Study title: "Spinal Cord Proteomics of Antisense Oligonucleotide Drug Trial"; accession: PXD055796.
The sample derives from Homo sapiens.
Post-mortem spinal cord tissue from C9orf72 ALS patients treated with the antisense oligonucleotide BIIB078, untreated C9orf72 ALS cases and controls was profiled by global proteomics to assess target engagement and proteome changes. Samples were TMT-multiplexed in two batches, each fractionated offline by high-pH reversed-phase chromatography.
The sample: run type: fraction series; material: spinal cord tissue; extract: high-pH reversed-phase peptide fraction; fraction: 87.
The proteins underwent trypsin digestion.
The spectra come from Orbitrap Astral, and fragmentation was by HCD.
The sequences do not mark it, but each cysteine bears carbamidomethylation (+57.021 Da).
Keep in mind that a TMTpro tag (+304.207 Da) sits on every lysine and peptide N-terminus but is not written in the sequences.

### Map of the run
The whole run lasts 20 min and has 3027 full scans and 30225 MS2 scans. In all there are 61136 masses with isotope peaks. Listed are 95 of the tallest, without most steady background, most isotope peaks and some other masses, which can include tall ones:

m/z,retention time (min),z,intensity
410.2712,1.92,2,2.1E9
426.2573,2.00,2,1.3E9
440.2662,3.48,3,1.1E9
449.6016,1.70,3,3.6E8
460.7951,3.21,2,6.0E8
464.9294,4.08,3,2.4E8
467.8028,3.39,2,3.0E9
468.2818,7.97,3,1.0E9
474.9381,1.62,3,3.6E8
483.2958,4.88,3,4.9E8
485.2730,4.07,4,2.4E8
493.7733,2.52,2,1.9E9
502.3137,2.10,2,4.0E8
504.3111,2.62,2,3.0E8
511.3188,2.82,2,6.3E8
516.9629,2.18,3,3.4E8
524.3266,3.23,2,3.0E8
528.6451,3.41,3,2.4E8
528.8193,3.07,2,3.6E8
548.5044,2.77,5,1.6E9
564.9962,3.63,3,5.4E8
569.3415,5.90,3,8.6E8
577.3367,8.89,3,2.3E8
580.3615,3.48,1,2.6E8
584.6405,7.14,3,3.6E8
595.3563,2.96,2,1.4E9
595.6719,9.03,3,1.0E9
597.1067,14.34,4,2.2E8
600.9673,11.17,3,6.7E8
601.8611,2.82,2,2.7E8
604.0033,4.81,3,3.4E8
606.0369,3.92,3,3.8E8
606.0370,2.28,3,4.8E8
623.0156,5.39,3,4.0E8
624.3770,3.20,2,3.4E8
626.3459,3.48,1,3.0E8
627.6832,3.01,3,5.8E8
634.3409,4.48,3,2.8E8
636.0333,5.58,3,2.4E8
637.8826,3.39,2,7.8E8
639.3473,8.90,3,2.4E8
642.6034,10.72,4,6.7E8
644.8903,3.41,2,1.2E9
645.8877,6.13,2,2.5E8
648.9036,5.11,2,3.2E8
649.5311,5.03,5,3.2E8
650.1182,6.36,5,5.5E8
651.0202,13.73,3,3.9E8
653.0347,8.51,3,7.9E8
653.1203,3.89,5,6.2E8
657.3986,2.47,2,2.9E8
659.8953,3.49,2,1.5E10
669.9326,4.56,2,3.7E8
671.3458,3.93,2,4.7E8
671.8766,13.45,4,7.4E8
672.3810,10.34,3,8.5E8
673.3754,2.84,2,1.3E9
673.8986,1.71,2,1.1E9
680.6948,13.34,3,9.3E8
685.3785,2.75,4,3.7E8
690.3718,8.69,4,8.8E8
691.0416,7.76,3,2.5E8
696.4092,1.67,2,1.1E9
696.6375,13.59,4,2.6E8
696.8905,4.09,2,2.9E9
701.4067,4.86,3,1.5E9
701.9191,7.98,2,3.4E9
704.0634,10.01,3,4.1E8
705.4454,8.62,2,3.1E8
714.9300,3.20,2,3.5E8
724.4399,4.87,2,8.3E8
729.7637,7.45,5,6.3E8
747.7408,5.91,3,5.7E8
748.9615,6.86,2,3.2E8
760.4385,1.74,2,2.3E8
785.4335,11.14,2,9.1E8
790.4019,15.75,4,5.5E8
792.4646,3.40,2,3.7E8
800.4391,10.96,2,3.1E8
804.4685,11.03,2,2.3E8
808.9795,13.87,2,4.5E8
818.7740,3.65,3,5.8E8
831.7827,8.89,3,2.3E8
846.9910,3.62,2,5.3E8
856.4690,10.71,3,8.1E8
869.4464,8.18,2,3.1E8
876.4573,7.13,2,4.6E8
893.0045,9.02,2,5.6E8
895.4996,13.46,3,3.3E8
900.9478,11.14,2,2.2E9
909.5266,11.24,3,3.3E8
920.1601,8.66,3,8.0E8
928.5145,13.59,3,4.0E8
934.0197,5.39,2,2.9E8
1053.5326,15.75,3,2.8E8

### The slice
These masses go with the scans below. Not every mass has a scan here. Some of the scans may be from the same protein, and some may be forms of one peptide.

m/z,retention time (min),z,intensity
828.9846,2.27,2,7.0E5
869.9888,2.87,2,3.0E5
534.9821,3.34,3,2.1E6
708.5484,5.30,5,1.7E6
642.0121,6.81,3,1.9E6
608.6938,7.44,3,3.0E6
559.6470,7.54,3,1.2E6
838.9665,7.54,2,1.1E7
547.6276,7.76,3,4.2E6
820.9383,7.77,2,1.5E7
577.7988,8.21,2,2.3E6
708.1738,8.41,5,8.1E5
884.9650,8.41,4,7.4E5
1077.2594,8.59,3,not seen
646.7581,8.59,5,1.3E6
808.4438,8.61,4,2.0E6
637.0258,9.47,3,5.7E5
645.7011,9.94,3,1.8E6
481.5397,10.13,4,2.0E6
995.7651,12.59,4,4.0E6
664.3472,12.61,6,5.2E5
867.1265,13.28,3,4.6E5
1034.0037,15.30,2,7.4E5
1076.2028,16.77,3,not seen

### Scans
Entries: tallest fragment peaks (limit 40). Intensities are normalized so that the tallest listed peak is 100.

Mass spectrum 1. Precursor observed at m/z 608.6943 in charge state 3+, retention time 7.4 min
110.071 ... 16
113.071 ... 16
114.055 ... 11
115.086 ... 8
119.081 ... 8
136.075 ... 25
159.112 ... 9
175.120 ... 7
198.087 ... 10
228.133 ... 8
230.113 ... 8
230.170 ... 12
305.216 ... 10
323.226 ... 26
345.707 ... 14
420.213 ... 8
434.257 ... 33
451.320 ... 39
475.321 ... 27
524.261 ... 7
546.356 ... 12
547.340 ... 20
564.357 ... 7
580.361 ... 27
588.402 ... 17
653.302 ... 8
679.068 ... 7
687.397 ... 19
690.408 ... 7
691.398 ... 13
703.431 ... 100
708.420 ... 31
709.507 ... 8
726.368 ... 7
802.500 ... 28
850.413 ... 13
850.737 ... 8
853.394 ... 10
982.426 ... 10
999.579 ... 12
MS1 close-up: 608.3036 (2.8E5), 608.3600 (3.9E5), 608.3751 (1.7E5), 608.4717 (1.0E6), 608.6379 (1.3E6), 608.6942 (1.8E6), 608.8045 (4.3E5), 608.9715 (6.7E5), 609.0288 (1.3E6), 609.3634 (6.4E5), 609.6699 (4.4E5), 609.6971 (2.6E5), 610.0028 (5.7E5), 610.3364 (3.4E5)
Explained peaks: 451.320 (y(1) +K), 580.361 (y(2) +E), 708.420 (y(3) +Q), 475.321 (b(2) +GI), 588.402 (b(3) +L), 703.431 (b(4) +D), 802.500 (b(5) +V), 690.408 (y(3)-H2O), 691.398 (y(3)-NH3), 345.707 (y(3)-H2O 2+), 999.579 (b(7)-H2O), 228.133 (internal VQ), 305.216 (whole tag)
Candidates, best first:
* GILDVQSVQEK - very high, 99%
Protein: Small VCP/p97-interacting protein (SVIP, Q8NHG7)

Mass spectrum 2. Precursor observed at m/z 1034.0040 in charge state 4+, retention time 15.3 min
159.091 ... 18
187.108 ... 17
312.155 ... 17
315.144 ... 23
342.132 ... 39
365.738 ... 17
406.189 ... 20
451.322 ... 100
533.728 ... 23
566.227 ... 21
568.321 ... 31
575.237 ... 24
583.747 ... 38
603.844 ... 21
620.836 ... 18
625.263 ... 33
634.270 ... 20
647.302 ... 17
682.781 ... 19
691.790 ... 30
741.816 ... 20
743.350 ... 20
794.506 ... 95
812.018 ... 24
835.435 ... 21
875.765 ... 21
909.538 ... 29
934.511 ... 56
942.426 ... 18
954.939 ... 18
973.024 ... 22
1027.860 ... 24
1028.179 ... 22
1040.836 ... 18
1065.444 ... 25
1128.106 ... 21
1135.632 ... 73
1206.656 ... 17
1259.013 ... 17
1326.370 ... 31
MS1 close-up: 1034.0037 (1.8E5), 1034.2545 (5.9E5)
Explained peaks: 451.322 (y(1) +K), 794.506 (y(4) +PFV), 909.538 (y(5) +D), 1135.632 (y(7) +PE), 568.321 (y(7) 2+), 1206.656 (y(8) +A), 603.844 (y(8) 2+), 1065.444 (b(5)), 312.155 (internal PVD), 342.132 (internal PED), 159.091 (imm W)
Candidates, best first:
* CYCNYTTDVVASVAFGTPVDSWQAPEDPFVK as its M+1 isotope - low, 60%
Protein: Thromboxane-A synthase (TBXAS1, P24557), if the peptide is right

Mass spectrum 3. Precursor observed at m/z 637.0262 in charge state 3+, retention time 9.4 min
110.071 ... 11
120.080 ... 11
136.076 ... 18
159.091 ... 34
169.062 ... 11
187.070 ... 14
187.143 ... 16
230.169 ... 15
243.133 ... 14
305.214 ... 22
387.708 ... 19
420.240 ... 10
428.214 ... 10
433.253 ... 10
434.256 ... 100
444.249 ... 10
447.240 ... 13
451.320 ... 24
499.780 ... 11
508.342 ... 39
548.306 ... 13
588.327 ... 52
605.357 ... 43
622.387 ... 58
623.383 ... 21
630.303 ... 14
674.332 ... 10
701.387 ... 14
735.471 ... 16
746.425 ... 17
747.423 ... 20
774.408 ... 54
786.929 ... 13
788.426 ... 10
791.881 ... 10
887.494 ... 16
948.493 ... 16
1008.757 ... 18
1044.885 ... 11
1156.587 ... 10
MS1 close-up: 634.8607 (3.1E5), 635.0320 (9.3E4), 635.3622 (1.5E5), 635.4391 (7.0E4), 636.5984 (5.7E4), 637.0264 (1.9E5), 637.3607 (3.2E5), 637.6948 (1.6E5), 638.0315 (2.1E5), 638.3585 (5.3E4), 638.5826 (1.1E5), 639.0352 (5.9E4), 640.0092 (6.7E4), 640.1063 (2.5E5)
Explained peaks: 451.320 (y(1) +K), 508.342 (y(2) +G), 622.387 (y(3) +N), 735.471 (y(4) +L), 434.256 (b(1) +E), 588.327 (b(3) +PG), 774.408 (b(4) +W), 887.494 (b(5) +L), 605.357 (y(3)-NH3), 1156.587 (b(8)-H2O), 169.062 (internal EG-H2O), 187.070 (internal EG), 243.133 (internal LE), 159.091 (imm W), 305.214 (whole tag)
Candidates, best first:
* EPGWLEGTLNGK - very high, 99%
Protein: Rho GTPase-activating protein 10 (ARHGAP10, A1A4S6) (or a close relative)

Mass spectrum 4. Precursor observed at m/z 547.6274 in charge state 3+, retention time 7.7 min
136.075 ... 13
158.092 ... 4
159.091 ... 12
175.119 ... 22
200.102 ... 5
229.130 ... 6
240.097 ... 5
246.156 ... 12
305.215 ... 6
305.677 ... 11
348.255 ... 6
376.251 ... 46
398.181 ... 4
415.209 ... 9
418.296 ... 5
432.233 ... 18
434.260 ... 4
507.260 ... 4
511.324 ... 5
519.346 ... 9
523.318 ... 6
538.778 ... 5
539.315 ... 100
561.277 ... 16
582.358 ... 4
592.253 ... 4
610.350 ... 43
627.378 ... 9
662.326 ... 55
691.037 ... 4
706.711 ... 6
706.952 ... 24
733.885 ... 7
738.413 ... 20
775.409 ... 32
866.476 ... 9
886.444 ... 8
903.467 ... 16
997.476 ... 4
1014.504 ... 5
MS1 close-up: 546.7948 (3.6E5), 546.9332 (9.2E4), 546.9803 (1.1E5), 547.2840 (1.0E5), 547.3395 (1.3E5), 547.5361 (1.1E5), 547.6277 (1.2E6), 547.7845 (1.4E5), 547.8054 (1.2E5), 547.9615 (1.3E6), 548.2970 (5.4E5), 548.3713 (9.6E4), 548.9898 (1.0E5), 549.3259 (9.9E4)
Explained peaks: 175.119 (y(1) +R), 246.156 (y(2) +A), 432.233 (y(3) +W), 561.277 (y(4) +E), 662.326 (y(5) +T), 775.409 (y(6) +L), 903.467 (y(7) +Q), 376.251 (b(1) +A), 539.315 (b(2) +Y), 610.350 (b(3) +A), 738.413 (b(4) +Q), 866.476 (b(5) +Q), 158.092 (y(1)-NH3), 229.130 (y(2)-NH3), 415.209 (y(3)-NH3), 886.444 (y(7)-NH3), 1014.504 (y(8)-NH3), 507.260 (y(8)-H2O 2+), 348.255 (a(1)), 511.324 (a(2)), 582.358 (a(3)), 200.102 (internal AQ), 136.075 (imm Y), 159.091 (imm W), 305.215 (whole tag)
Candidates, best first:
* AYAQQLTEWAR - very high, 99%
Protein: Protein kinase C and casein kinase substrate in neurons protein 2 (PACSIN2, Q9UNF0)

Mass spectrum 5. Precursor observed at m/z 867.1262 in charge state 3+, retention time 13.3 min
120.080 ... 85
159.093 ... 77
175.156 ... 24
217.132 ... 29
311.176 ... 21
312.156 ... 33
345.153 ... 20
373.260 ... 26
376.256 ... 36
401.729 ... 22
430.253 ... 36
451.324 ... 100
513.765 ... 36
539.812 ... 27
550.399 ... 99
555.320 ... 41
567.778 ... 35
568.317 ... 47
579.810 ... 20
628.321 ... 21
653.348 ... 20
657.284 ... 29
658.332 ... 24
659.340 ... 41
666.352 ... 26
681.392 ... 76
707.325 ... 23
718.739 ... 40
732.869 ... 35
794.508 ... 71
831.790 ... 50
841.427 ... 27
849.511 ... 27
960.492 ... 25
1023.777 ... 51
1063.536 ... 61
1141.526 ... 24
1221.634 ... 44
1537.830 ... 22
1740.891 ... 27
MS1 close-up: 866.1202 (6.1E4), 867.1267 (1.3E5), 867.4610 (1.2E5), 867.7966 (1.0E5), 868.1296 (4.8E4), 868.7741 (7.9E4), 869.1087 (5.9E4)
Explained peaks: 451.324 (y(1) +K), 550.399 (y(2) +V), 794.508 (y(4) +PF), 568.317 (y(7) 2+ +PED), 376.256 (b(1) +A), 681.392 (b(4) +FGT), 312.156 (internal PVD), 120.080 (imm F), 159.093 (imm W)
Candidates, best first:
* AFGTPVDSWQAPEDPFVK - high, 85%
Protein: Thromboxane-A synthase (TBXAS1, P24557)

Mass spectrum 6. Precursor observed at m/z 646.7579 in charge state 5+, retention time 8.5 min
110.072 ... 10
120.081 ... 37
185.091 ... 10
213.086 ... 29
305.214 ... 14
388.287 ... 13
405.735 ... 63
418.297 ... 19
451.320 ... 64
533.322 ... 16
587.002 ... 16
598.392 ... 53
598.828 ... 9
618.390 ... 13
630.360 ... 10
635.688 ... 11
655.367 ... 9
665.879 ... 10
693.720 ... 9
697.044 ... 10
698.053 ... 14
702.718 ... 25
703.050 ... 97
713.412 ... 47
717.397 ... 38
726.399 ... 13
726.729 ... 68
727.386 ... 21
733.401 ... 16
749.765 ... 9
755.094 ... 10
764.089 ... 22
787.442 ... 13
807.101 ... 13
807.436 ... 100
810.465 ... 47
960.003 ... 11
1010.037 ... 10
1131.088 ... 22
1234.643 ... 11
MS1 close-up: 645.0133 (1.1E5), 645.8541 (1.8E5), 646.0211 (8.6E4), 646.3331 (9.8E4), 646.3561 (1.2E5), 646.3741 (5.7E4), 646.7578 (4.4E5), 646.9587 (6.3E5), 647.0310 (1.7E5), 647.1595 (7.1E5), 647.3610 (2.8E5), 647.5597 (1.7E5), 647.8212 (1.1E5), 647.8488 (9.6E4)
Explained peaks: 451.320 (y(1) +K), 598.392 (y(2) +F), 713.412 (y(3) +D), 810.465 (y(4) +P), 405.735 (y(4) 2+), 418.297 (b(1) +I), 733.401 (b(4) +AED), 587.002 (b(11) 3+), 703.050 (b(14) 3+ +FSN), 726.729 (b(15) 3+ +A), 807.436 (b(17) 3+ +LE), 727.386 (y(10)-H2O 2+), 787.442 (b(9)-NH3 2+), 185.091 (internal PD-CO), 213.086 (internal PD), 120.081 (imm F), 305.214 (whole tag)
Candidates, best first:
* IAEDDGKPRPAFSNALEPDFK - very high, 99%
Protein: Dystroglycan 1 (DAG1, Q14118)

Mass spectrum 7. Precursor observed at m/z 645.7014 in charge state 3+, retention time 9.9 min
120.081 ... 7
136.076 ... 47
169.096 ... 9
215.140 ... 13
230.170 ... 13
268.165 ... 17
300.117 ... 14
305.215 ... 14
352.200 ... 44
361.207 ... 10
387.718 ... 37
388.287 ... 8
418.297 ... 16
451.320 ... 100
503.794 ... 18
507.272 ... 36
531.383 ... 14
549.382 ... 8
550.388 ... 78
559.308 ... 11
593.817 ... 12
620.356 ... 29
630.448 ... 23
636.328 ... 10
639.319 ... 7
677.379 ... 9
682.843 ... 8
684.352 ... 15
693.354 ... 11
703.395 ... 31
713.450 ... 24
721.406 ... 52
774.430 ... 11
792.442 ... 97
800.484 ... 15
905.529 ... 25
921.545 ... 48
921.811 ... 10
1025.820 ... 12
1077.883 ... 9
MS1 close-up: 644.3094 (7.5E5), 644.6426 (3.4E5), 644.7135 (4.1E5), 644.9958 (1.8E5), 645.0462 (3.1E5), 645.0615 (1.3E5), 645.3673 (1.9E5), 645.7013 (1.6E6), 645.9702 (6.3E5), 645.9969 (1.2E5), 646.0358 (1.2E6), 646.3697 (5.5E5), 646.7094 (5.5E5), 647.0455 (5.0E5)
Explained peaks: 451.320 (y(1) +K), 550.388 (y(2) +V), 713.450 (y(3) +Y), 800.484 (y(4) +S), 507.272 (b(2) +SD), 620.356 (b(3) +L), 721.406 (b(4) +T), 792.442 (b(5) +A), 905.529 (b(6) +L), 703.395 (b(4)-H2O), 774.430 (b(5)-H2O), 215.140 (internal LT), 136.076 (imm Y), 305.215 (whole tag)
Candidates, best first:
* SDLTALTESYVK - very high, 99%
Protein: Ciliary neurotrophic factor (CNTF, P26441)

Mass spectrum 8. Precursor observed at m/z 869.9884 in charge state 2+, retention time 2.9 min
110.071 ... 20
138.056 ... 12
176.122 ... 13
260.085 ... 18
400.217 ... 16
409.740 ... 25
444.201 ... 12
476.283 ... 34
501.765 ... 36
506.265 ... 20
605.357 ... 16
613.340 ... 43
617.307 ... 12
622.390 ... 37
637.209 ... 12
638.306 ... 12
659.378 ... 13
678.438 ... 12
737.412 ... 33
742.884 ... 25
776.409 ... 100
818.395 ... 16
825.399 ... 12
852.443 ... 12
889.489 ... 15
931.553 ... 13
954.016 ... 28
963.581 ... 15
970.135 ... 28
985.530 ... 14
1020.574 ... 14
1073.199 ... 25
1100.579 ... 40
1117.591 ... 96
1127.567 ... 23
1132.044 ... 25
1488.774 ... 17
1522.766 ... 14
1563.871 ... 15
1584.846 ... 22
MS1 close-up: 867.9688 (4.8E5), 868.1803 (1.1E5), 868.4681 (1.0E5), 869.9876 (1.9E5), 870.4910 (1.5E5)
Explained peaks: 622.390 (y(3) +GNK), 737.412 (y(4) +N(deam)), 963.581 (y(6) +IL), 476.283 (b(2) +GN), 613.340 (b(3) +H), 776.409 (b(4) +Y), 889.489 (b(5) +I), 1117.591 (b(7) +LN(deam)), 605.357 (y(3)-NH3), 985.530 (b(6)-NH3), 1100.579 (b(7)-NH3), 110.071 (imm H)
Candidates, best first:
* GNHYILN(deam)GNK - very high, 99%
Protein: Isovaleryl-CoA dehydrogenase, mitochondrial (IVD, P26440)

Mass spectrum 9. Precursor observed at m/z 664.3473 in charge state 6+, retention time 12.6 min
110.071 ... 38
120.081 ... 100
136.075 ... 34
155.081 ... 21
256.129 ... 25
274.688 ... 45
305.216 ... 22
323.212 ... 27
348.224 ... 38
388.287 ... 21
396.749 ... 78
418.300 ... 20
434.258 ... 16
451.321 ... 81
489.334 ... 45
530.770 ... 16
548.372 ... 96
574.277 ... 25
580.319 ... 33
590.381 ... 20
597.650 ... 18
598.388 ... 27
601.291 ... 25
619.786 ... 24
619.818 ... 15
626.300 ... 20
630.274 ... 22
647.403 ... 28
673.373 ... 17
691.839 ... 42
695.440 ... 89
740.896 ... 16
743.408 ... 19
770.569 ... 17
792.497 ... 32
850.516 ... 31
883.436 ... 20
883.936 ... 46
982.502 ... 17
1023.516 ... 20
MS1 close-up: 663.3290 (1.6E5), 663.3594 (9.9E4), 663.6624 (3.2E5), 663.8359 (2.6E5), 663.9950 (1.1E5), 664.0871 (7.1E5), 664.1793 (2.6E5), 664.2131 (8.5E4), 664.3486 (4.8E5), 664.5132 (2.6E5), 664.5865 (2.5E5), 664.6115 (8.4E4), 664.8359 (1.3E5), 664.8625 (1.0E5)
Explained peaks: 451.321 (y(1) +K), 548.372 (y(2) +P), 274.688 (y(2) 2+), 673.373 (y(11) 2+), 743.408 (b(4)), 619.818 (b(8) 2+), 883.436 (b(13) 2+), 580.319 (y(9)-H2O 2+), 1023.516 (b(16)-NH3 2+), 256.129 (internal SPA), 110.071 (imm H), 120.081 (imm F), 136.075 (imm Y), 305.216 (whole tag), 883.936 (b(13) 2+ isotope)
Candidates, best first:
* FGAYMQVHIQNDGPVTIELESPAPGTATSDPK as its M+2 isotope - low, 60%
Protein: D-aminoacyl-tRNA deacylase 1 (DTD1, Q8TEA8), if the peptide is right

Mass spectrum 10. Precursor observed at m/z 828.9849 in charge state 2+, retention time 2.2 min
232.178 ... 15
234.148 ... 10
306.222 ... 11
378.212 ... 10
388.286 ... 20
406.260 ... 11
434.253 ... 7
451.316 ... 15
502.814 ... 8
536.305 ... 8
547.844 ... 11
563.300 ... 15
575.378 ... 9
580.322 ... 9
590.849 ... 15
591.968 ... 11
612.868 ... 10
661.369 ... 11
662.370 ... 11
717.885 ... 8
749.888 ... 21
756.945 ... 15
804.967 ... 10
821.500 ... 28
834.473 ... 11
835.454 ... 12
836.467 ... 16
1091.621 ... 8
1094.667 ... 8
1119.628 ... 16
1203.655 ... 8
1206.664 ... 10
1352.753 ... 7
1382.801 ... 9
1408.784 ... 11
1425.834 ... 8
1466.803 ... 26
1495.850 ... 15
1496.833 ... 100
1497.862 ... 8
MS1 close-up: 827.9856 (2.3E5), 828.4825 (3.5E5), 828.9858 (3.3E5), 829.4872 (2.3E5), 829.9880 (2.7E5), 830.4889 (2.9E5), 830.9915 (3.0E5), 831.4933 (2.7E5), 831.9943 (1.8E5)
Explained peaks: 451.316 (y(1) +K), 1094.667 (y(7)), 547.844 (y(7) 2+), 434.253 (b(1) +E), 563.300 (b(2) +E), 1119.628 (b(7)), 1206.664 (b(8) +S), 406.260 (a(1)), 1091.621 (a(7))
Candidates, best first:
* EEIQTLTSK - very low, 35%
Protein: IQ domain-containing protein E (IQCE, Q6IPM2), if the peptide is right

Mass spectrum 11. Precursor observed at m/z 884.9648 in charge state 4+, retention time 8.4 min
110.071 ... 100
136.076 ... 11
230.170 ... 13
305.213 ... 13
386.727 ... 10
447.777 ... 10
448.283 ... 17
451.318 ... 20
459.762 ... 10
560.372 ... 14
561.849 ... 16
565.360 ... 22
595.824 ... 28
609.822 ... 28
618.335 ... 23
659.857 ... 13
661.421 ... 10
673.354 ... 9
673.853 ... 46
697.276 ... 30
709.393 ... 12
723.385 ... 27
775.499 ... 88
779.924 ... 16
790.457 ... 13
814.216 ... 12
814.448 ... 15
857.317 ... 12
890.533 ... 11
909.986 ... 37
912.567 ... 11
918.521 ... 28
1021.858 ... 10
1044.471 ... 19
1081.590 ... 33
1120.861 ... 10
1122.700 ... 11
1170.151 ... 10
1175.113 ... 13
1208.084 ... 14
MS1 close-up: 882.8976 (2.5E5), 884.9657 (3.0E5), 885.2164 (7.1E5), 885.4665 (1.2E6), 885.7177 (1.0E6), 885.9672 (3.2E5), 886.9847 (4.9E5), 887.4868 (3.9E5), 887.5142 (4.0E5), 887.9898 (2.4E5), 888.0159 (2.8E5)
Explained peaks: 451.318 (y(1) +K), 565.360 (y(2) +N), 775.499 (y(4) +PL), 912.567 (y(5) +H), 1122.700 (y(7) +PL), 561.849 (y(7) 2+), 909.986 (y(14) 2+), 560.372 (b(3) +LAA), 661.421 (b(4) +T), 790.457 (b(5) +E), 918.521 (b(6) +Q), 1081.590 (b(7) +Y), 609.822 (b(8) 2+ +H), 673.853 (b(9) 2+ +Q), 723.385 (b(10) 2+ +V), 779.924 (b(11) 2+ +L), 1208.084 (b(19) 2+), 110.071 (imm H), 136.076 (imm Y), 305.213 (whole tag)
Candidates, best first:
* LAATEQYHQVLCPGPSQDDPLHPLNK - very high, 99%
Protein: Protein-lysine N-trimethyltransferase SMYD5 (SMYD5, Q6GMV2)

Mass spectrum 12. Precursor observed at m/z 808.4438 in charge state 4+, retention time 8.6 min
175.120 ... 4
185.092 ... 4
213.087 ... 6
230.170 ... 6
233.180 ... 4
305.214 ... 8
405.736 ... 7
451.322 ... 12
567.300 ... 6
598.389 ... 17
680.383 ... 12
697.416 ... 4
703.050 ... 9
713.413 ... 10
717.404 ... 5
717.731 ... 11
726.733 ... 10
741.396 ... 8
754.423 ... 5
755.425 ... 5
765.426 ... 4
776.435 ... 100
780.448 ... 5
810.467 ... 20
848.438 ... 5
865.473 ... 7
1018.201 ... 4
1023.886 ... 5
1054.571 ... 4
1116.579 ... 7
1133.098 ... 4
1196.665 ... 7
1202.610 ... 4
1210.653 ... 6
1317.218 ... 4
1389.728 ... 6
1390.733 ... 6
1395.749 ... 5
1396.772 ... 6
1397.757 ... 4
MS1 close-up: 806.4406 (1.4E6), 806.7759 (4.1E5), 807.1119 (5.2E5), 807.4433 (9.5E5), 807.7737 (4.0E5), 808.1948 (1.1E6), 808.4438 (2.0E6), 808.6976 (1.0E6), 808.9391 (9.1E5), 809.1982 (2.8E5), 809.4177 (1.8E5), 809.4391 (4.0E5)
Compared with scan 6, the neutral mass is about 0.99 Da heavier. The peaks in common include that scan's y(1), y(2), y(3), y(4) and y(4) 2+.
Explained peaks: 451.322 (y(1) +K), 598.389 (y(2) +F), 713.413 (y(3) +D), 810.467 (y(4) +P), 405.736 (y(4) 2+), 848.438 (b(5)), 1054.571 (b(14) 2+), 1390.733 (b(20) 2+), 305.214 (whole tag)
Candidates, best first:
* IAEDDGKPRPAFSN(deam)ALEPDFK - low, 55%
* IAEDDGKPR(cit)PAFSNALEPDFK - very low, 15%
* IAEDDGKPRPAFSNALEPDFK as its M+1 isotope - very low, 10%
Protein: Dystroglycan 1 (DAG1, Q14118)

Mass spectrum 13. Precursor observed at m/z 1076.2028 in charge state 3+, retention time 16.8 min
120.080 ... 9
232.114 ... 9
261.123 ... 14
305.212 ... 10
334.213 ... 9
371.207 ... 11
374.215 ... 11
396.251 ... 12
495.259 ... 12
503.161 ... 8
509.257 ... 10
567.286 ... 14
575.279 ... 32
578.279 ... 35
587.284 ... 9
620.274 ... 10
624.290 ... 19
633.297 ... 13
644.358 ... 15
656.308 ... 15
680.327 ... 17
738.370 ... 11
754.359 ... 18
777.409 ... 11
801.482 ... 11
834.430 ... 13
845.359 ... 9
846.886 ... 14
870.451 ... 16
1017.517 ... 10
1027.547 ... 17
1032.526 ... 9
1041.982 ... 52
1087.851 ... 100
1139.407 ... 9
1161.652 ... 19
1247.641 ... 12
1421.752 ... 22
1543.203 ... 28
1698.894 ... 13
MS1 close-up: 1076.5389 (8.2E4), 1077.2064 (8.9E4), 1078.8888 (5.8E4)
Explained peaks: 801.482 (y(7)), 644.358 (b(3) +HMA), 371.207 (b(4) 2+ +P), 870.451 (b(5) +E), 1017.517 (b(6) +F), 509.257 (b(6) 2+), 846.886 (b(12) 2+), 680.327 (b(9)-H2O 2+), 120.080 (imm F), 305.212 (whole tag)
Candidates, best first:
* HMAPEFCSLEEGLPYLDMVIAETLR as its M+1 isotope - high, 90%
Protein: Thromboxane-A synthase (TBXAS1, P24557)

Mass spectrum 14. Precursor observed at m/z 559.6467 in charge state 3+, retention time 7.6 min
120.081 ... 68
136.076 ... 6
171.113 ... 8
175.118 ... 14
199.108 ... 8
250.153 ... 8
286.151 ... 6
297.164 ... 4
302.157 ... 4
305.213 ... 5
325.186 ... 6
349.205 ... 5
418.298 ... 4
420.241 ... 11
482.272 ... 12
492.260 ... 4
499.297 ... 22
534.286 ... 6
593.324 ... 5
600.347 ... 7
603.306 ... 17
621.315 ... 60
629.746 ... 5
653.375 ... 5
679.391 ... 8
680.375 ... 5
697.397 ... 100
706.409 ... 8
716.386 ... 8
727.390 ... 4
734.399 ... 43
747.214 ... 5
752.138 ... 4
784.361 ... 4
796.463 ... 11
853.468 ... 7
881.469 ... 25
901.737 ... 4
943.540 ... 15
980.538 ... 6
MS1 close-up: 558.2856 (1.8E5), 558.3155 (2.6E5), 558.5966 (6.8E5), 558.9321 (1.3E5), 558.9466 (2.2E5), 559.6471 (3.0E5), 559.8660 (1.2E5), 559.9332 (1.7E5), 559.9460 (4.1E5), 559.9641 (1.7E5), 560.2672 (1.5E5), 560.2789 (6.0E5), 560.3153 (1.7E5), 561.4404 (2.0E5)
Explained peaks: 175.118 (y(1) +R), 499.297 (y(4) +PVQ), 250.153 (y(4) 2+), 600.347 (y(5) +T), 697.397 (y(6) +P), 349.205 (y(6) 2+), 796.463 (y(7) +V), 943.540 (y(8) +F), 420.241 (b(1) +D), 534.286 (b(2) +N), 621.315 (b(3) +S), 734.399 (b(4) +L), 881.469 (b(5) +F), 980.538 (b(6) +V), 286.151 (y(2)-NH3), 482.272 (y(4)-NH3), 679.391 (y(6)-H2O), 680.375 (y(6)-NH3), 603.306 (b(3)-H2O), 716.386 (b(4)-H2O), 593.324 (a(3)), 706.409 (a(4)), 853.468 (a(5)), 171.113 (internal PT-CO), 199.108 (internal PT), 325.186 (internal PVQ), 120.081 (imm F), 305.213 (whole tag)
Candidates, best first:
* DNSLFVPTPVQR - very high, 99%
Protein: Phytanoyl-CoA dioxygenase domain-containing protein 1 (PHYHD1, Q5SRE7)

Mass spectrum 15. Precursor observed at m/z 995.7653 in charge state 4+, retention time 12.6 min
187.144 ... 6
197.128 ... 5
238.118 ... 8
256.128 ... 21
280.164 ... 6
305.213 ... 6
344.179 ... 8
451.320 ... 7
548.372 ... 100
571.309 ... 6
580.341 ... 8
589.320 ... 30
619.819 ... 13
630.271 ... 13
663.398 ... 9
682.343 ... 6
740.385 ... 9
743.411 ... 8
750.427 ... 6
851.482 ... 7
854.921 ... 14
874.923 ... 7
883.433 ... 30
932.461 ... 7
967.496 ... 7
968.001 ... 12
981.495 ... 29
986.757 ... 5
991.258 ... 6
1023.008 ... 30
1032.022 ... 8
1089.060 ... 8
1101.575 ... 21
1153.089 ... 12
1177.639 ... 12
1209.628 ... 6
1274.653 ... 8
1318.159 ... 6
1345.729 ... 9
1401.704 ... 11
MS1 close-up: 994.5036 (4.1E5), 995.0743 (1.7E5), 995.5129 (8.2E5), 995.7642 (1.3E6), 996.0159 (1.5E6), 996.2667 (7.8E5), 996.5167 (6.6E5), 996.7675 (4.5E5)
Explained peaks: 451.320 (y(1) +K), 548.372 (y(2) +P), 663.398 (y(3) +D), 750.427 (y(4) +S), 851.482 (y(5) +T), 1177.639 (y(9)), 589.320 (y(9) 2+), 1345.729 (y(11) +PA), 580.341 (b(3) +FGA), 743.411 (b(4) +Y), 1101.575 (b(7) +MQV), 619.819 (b(8) 2+ +H), 740.385 (b(10) 2+ +IQ), 854.921 (b(12) 2+ +ND), 883.433 (b(13) 2+ +G), 981.495 (b(15) 2+ +PV), 1032.022 (b(16) 2+ +T), 1153.089 (b(18) 2+ +IE), 1209.628 (b(19) 2+ +L), 1401.704 (b(23) 2+), 874.923 (b(13)-NH3 2+), 1023.008 (b(16)-H2O 2+), 991.258 (p-NH3 4+), 197.128 (internal PV), 238.118 (internal SPA-H2O), 256.128 (internal SPA), 344.179 (internal TIE), 305.213 (whole tag)
Candidates, best first:
* FGAYMQVHIQNDGPVTIELESPAPGTATSDPK as its M+1 isotope - very high, 99%
Protein: D-aminoacyl-tRNA deacylase 1 (DTD1, Q8TEA8)

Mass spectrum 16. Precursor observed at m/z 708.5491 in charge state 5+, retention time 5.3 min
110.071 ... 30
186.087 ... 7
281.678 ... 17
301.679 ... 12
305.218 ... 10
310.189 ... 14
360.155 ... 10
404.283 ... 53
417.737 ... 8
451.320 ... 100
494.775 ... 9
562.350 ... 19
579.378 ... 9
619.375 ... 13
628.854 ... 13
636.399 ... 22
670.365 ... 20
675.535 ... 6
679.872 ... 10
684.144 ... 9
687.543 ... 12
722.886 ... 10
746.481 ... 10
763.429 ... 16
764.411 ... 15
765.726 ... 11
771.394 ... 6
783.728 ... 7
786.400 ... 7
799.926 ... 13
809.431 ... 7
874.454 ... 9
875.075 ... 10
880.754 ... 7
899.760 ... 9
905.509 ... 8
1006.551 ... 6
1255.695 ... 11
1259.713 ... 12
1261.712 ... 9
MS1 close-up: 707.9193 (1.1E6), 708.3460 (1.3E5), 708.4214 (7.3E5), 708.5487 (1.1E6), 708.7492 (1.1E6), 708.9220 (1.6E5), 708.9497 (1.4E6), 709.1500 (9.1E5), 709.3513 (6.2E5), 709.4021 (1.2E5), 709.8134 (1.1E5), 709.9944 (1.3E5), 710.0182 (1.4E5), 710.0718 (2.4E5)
Explained peaks: 451.320 (y(1) +K), 579.378 (y(2) +Q), 636.399 (y(3) +G), 404.283 (b(1) +V), 763.429 (b(4) +PFD), 905.509 (b(6) +AA), 1006.551 (b(7) +T), 628.854 (b(9) 2+ +LH), 722.886 (b(11) 2+ +TS), 874.454 (b(14) 2+ +TAM), 562.350 (y(2)-NH3), 281.678 (y(2)-NH3 2+), 619.375 (y(3)-NH3), 310.189 (y(3)-NH3 2+), 670.365 (b(10)-H2O 2+), 764.411 (b(12)-H2O 2+), 799.926 (b(13)-H2O 2+), 186.087 (internal GQ), 360.155 (internal PFD), 110.071 (imm H)
Candidates, best first:
* VPFDAATLHTSTAMAAQ(deam)HGMDDDGRGQK as its M+1 isotope - low, 60%
* VPFDAATLHTSTAMAAQHGMDDDGRGQK as its M+2 isotope - very low, 30%
The 1 Da shift has two readings: isotope or deamidation.
Protein: Gelsolin (GSN, Q3SX14, Bos taurus), a common contaminant

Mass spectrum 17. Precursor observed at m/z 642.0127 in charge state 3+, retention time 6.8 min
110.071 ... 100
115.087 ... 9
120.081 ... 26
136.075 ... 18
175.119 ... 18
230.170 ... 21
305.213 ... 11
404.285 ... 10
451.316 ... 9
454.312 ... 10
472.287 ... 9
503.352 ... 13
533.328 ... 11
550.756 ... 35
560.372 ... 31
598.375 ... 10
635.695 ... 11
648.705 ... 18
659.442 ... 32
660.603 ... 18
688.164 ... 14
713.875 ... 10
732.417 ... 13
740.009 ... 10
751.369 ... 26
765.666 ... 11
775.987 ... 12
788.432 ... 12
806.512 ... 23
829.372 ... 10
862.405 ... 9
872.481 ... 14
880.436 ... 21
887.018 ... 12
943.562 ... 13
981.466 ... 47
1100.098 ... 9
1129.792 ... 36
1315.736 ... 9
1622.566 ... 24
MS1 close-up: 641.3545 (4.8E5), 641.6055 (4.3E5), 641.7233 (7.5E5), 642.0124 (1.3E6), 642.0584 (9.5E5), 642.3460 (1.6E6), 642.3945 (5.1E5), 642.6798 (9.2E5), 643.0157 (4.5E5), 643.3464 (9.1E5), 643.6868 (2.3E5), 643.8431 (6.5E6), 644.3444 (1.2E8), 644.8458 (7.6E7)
Explained peaks: 175.119 (y(1) +R), 751.369 (y(6)), 981.466 (y(8) +TE), 404.285 (b(1) +V), 503.352 (b(2) +V), 560.372 (b(3) +G), 659.442 (b(4) +V), 806.512 (b(5) +F), 943.562 (b(6) +H), 472.287 (b(6) 2+), 862.405 (y(7)-H2O), 550.756 (y(9)-H2O 2+), 110.071 (imm H), 120.081 (imm F), 136.075 (imm Y), 305.213 (whole tag)
Candidates, best first:
* VVGVFHTEYGELNR - very high, 99%
Protein: Protein NipSnap homolog 3B (NIPSNAP3B, Q9BS92)

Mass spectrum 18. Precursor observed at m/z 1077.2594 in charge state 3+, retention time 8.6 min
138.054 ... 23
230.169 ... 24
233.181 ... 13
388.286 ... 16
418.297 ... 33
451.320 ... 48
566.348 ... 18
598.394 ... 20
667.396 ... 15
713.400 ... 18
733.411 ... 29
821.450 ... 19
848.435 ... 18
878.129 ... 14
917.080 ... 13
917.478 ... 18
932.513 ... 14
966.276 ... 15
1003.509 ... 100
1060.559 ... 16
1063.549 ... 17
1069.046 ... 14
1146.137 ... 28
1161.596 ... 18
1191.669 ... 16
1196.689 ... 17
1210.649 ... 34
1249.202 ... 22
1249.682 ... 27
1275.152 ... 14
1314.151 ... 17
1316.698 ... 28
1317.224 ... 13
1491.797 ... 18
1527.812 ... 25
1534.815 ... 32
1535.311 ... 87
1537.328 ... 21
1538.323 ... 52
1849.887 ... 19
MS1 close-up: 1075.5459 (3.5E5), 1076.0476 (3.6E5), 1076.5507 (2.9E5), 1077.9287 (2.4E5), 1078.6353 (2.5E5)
Same neutral mass as scan 6, at another charge and at about the same time. Recurring here: scan 6's b(1), b(4), y(1) and y(2).
Explained peaks: 451.320 (y(1) +K), 598.394 (y(2) +F), 1191.669 (y(16) 2+), 1249.202 (y(17) 2+ +D), 418.297 (b(1) +I), 733.411 (b(4) +AED), 848.435 (b(5) +D), 1146.137 (b(16) 2+), 1210.649 (b(17) 2+ +E), 1316.698 (b(19) 2+ +PD)
Candidates, best first:
* IAEDDGKPRPAFSNALEPDFK - high, 90%
Protein: Dystroglycan 1 (DAG1, Q14118)

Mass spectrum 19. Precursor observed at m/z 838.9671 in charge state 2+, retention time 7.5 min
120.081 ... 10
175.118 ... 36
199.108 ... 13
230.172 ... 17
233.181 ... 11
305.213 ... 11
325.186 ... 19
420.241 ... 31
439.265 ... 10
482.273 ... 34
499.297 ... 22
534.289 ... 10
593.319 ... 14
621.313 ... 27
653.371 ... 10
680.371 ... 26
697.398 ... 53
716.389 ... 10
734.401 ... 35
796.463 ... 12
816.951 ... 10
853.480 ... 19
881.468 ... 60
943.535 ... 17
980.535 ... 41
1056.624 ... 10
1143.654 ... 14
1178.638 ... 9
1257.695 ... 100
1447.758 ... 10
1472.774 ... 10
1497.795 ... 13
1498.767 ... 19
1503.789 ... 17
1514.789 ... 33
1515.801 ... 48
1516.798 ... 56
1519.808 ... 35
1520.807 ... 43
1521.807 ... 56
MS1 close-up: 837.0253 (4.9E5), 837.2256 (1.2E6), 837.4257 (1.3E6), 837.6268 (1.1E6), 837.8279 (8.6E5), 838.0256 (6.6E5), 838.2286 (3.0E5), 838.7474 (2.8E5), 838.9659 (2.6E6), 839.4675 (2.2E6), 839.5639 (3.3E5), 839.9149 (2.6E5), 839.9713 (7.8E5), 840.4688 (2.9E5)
Same neutral mass as scan 14, in a different charge state and at about the same time. The peaks in common include that scan's b(4), b(5), b(6), y(1), y(4), y(6), y(7) and y(8).
Explained peaks: 175.118 (y(1) +R), 499.297 (y(4) +PVQ), 697.398 (y(6) +PT), 796.463 (y(7) +V), 943.535 (y(8) +F), 1056.624 (y(9) +L), 1143.654 (y(10) +S), 1257.695 (y(11) +N), 420.241 (b(1) +D), 534.289 (b(2) +N), 621.313 (b(3) +S), 734.401 (b(4) +L), 881.468 (b(5) +F), 980.535 (b(6) +V), 1178.638 (b(8) +PT), 482.273 (y(4)-NH3), 680.371 (y(6)-NH3), 716.389 (b(4)-H2O), 593.319 (a(3)), 199.108 (internal PT), 325.186 (internal PVQ), 120.081 (imm F), 305.213 (whole tag)
Candidates, best first:
* DNSLFVPTPVQR - very high, 99%
Protein: Phytanoyl-CoA dioxygenase domain-containing protein 1 (PHYHD1, Q5SRE7)

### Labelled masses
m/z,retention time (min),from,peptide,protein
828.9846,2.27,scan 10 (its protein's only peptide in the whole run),EEIQTLTSK (only a guess),"IQCE, if the peptide is right (rests on one peptide)"
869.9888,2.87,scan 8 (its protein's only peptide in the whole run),GNHYILN(deam)GNK,IVD (rests on one peptide)
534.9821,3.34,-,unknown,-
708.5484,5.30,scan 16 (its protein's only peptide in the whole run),VPFDAATLHTSTAMAAQ(deam)HGMDDDGRGQK as its M+1 isotope (uncertain),"GSN of Bos taurus, a contaminant (rests on one peptide)"
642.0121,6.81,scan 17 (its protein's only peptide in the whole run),VVGVFHTEYGELNR,NIPSNAP3B (rests on one peptide)
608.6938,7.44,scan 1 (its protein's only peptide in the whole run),GILDVQSVQEK,SVIP (rests on one peptide)
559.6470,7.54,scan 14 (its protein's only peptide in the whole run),DNSLFVPTPVQR,PHYHD1 (rests on one peptide)
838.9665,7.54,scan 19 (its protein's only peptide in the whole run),DNSLFVPTPVQR,PHYHD1 (rests on one peptide)
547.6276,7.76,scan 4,AYAQQLTEWAR,PACSIN2
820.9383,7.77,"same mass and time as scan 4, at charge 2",AYAQQLTEWAR,PACSIN2
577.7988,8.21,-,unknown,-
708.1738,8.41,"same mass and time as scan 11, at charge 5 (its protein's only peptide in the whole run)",LAATEQYHQVLCPGPSQDDPLHPLNK,SMYD5 (rests on one peptide)
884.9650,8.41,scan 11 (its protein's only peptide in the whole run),LAATEQYHQVLCPGPSQDDPLHPLNK,SMYD5 (rests on one peptide)
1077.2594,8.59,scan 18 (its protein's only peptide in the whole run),IAEDDGKPRPAFSNALEPDFK,DAG1 (rests on one peptide)
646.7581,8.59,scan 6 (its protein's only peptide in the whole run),IAEDDGKPRPAFSNALEPDFK,DAG1 (rests on one peptide)
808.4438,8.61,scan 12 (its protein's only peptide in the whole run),IAEDDGKPRPAFSN(deam)ALEPDFK (modification uncertain),DAG1 (rests on one peptide)
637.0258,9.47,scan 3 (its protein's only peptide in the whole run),EPGWLEGTLNGK,ARHGAP10 (or a close relative) (rests on one peptide)
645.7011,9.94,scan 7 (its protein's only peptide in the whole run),SDLTALTESYVK,CNTF (rests on one peptide)
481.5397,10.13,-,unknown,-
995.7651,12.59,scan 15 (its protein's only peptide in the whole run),FGAYMQVHIQNDGPVTIELESPAPGTATSDPK as its M+1 isotope,DTD1 (rests on one peptide)
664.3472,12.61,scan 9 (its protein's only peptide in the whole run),FGAYMQVHIQNDGPVTIELESPAPGTATSDPK as its M+2 isotope (uncertain),"DTD1, if the peptide is right (rests on one peptide)"
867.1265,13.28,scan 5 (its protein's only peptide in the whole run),AFGTPVDSWQAPEDPFVK,TBXAS1 (rests on one peptide)
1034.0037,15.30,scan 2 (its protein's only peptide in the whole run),CYCNYTTDVVASVAFGTPVDSWQAPEDPFVK as its M+1 isotope (uncertain),"TBXAS1, if the peptide is right (rests on one peptide)"
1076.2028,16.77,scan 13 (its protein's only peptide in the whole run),HMAPEFCSLEEGLPYLDMVIAETLR as its M+1 isotope,TBXAS1 (rests on one peptide)

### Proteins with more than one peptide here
- Scans 5 and 13: 2 peptides of Thromboxane-A synthase (TBXAS1, P24557). These scans cover residues 194-211 and 378-402 of its 533 residues. Scan 2 may belong here too.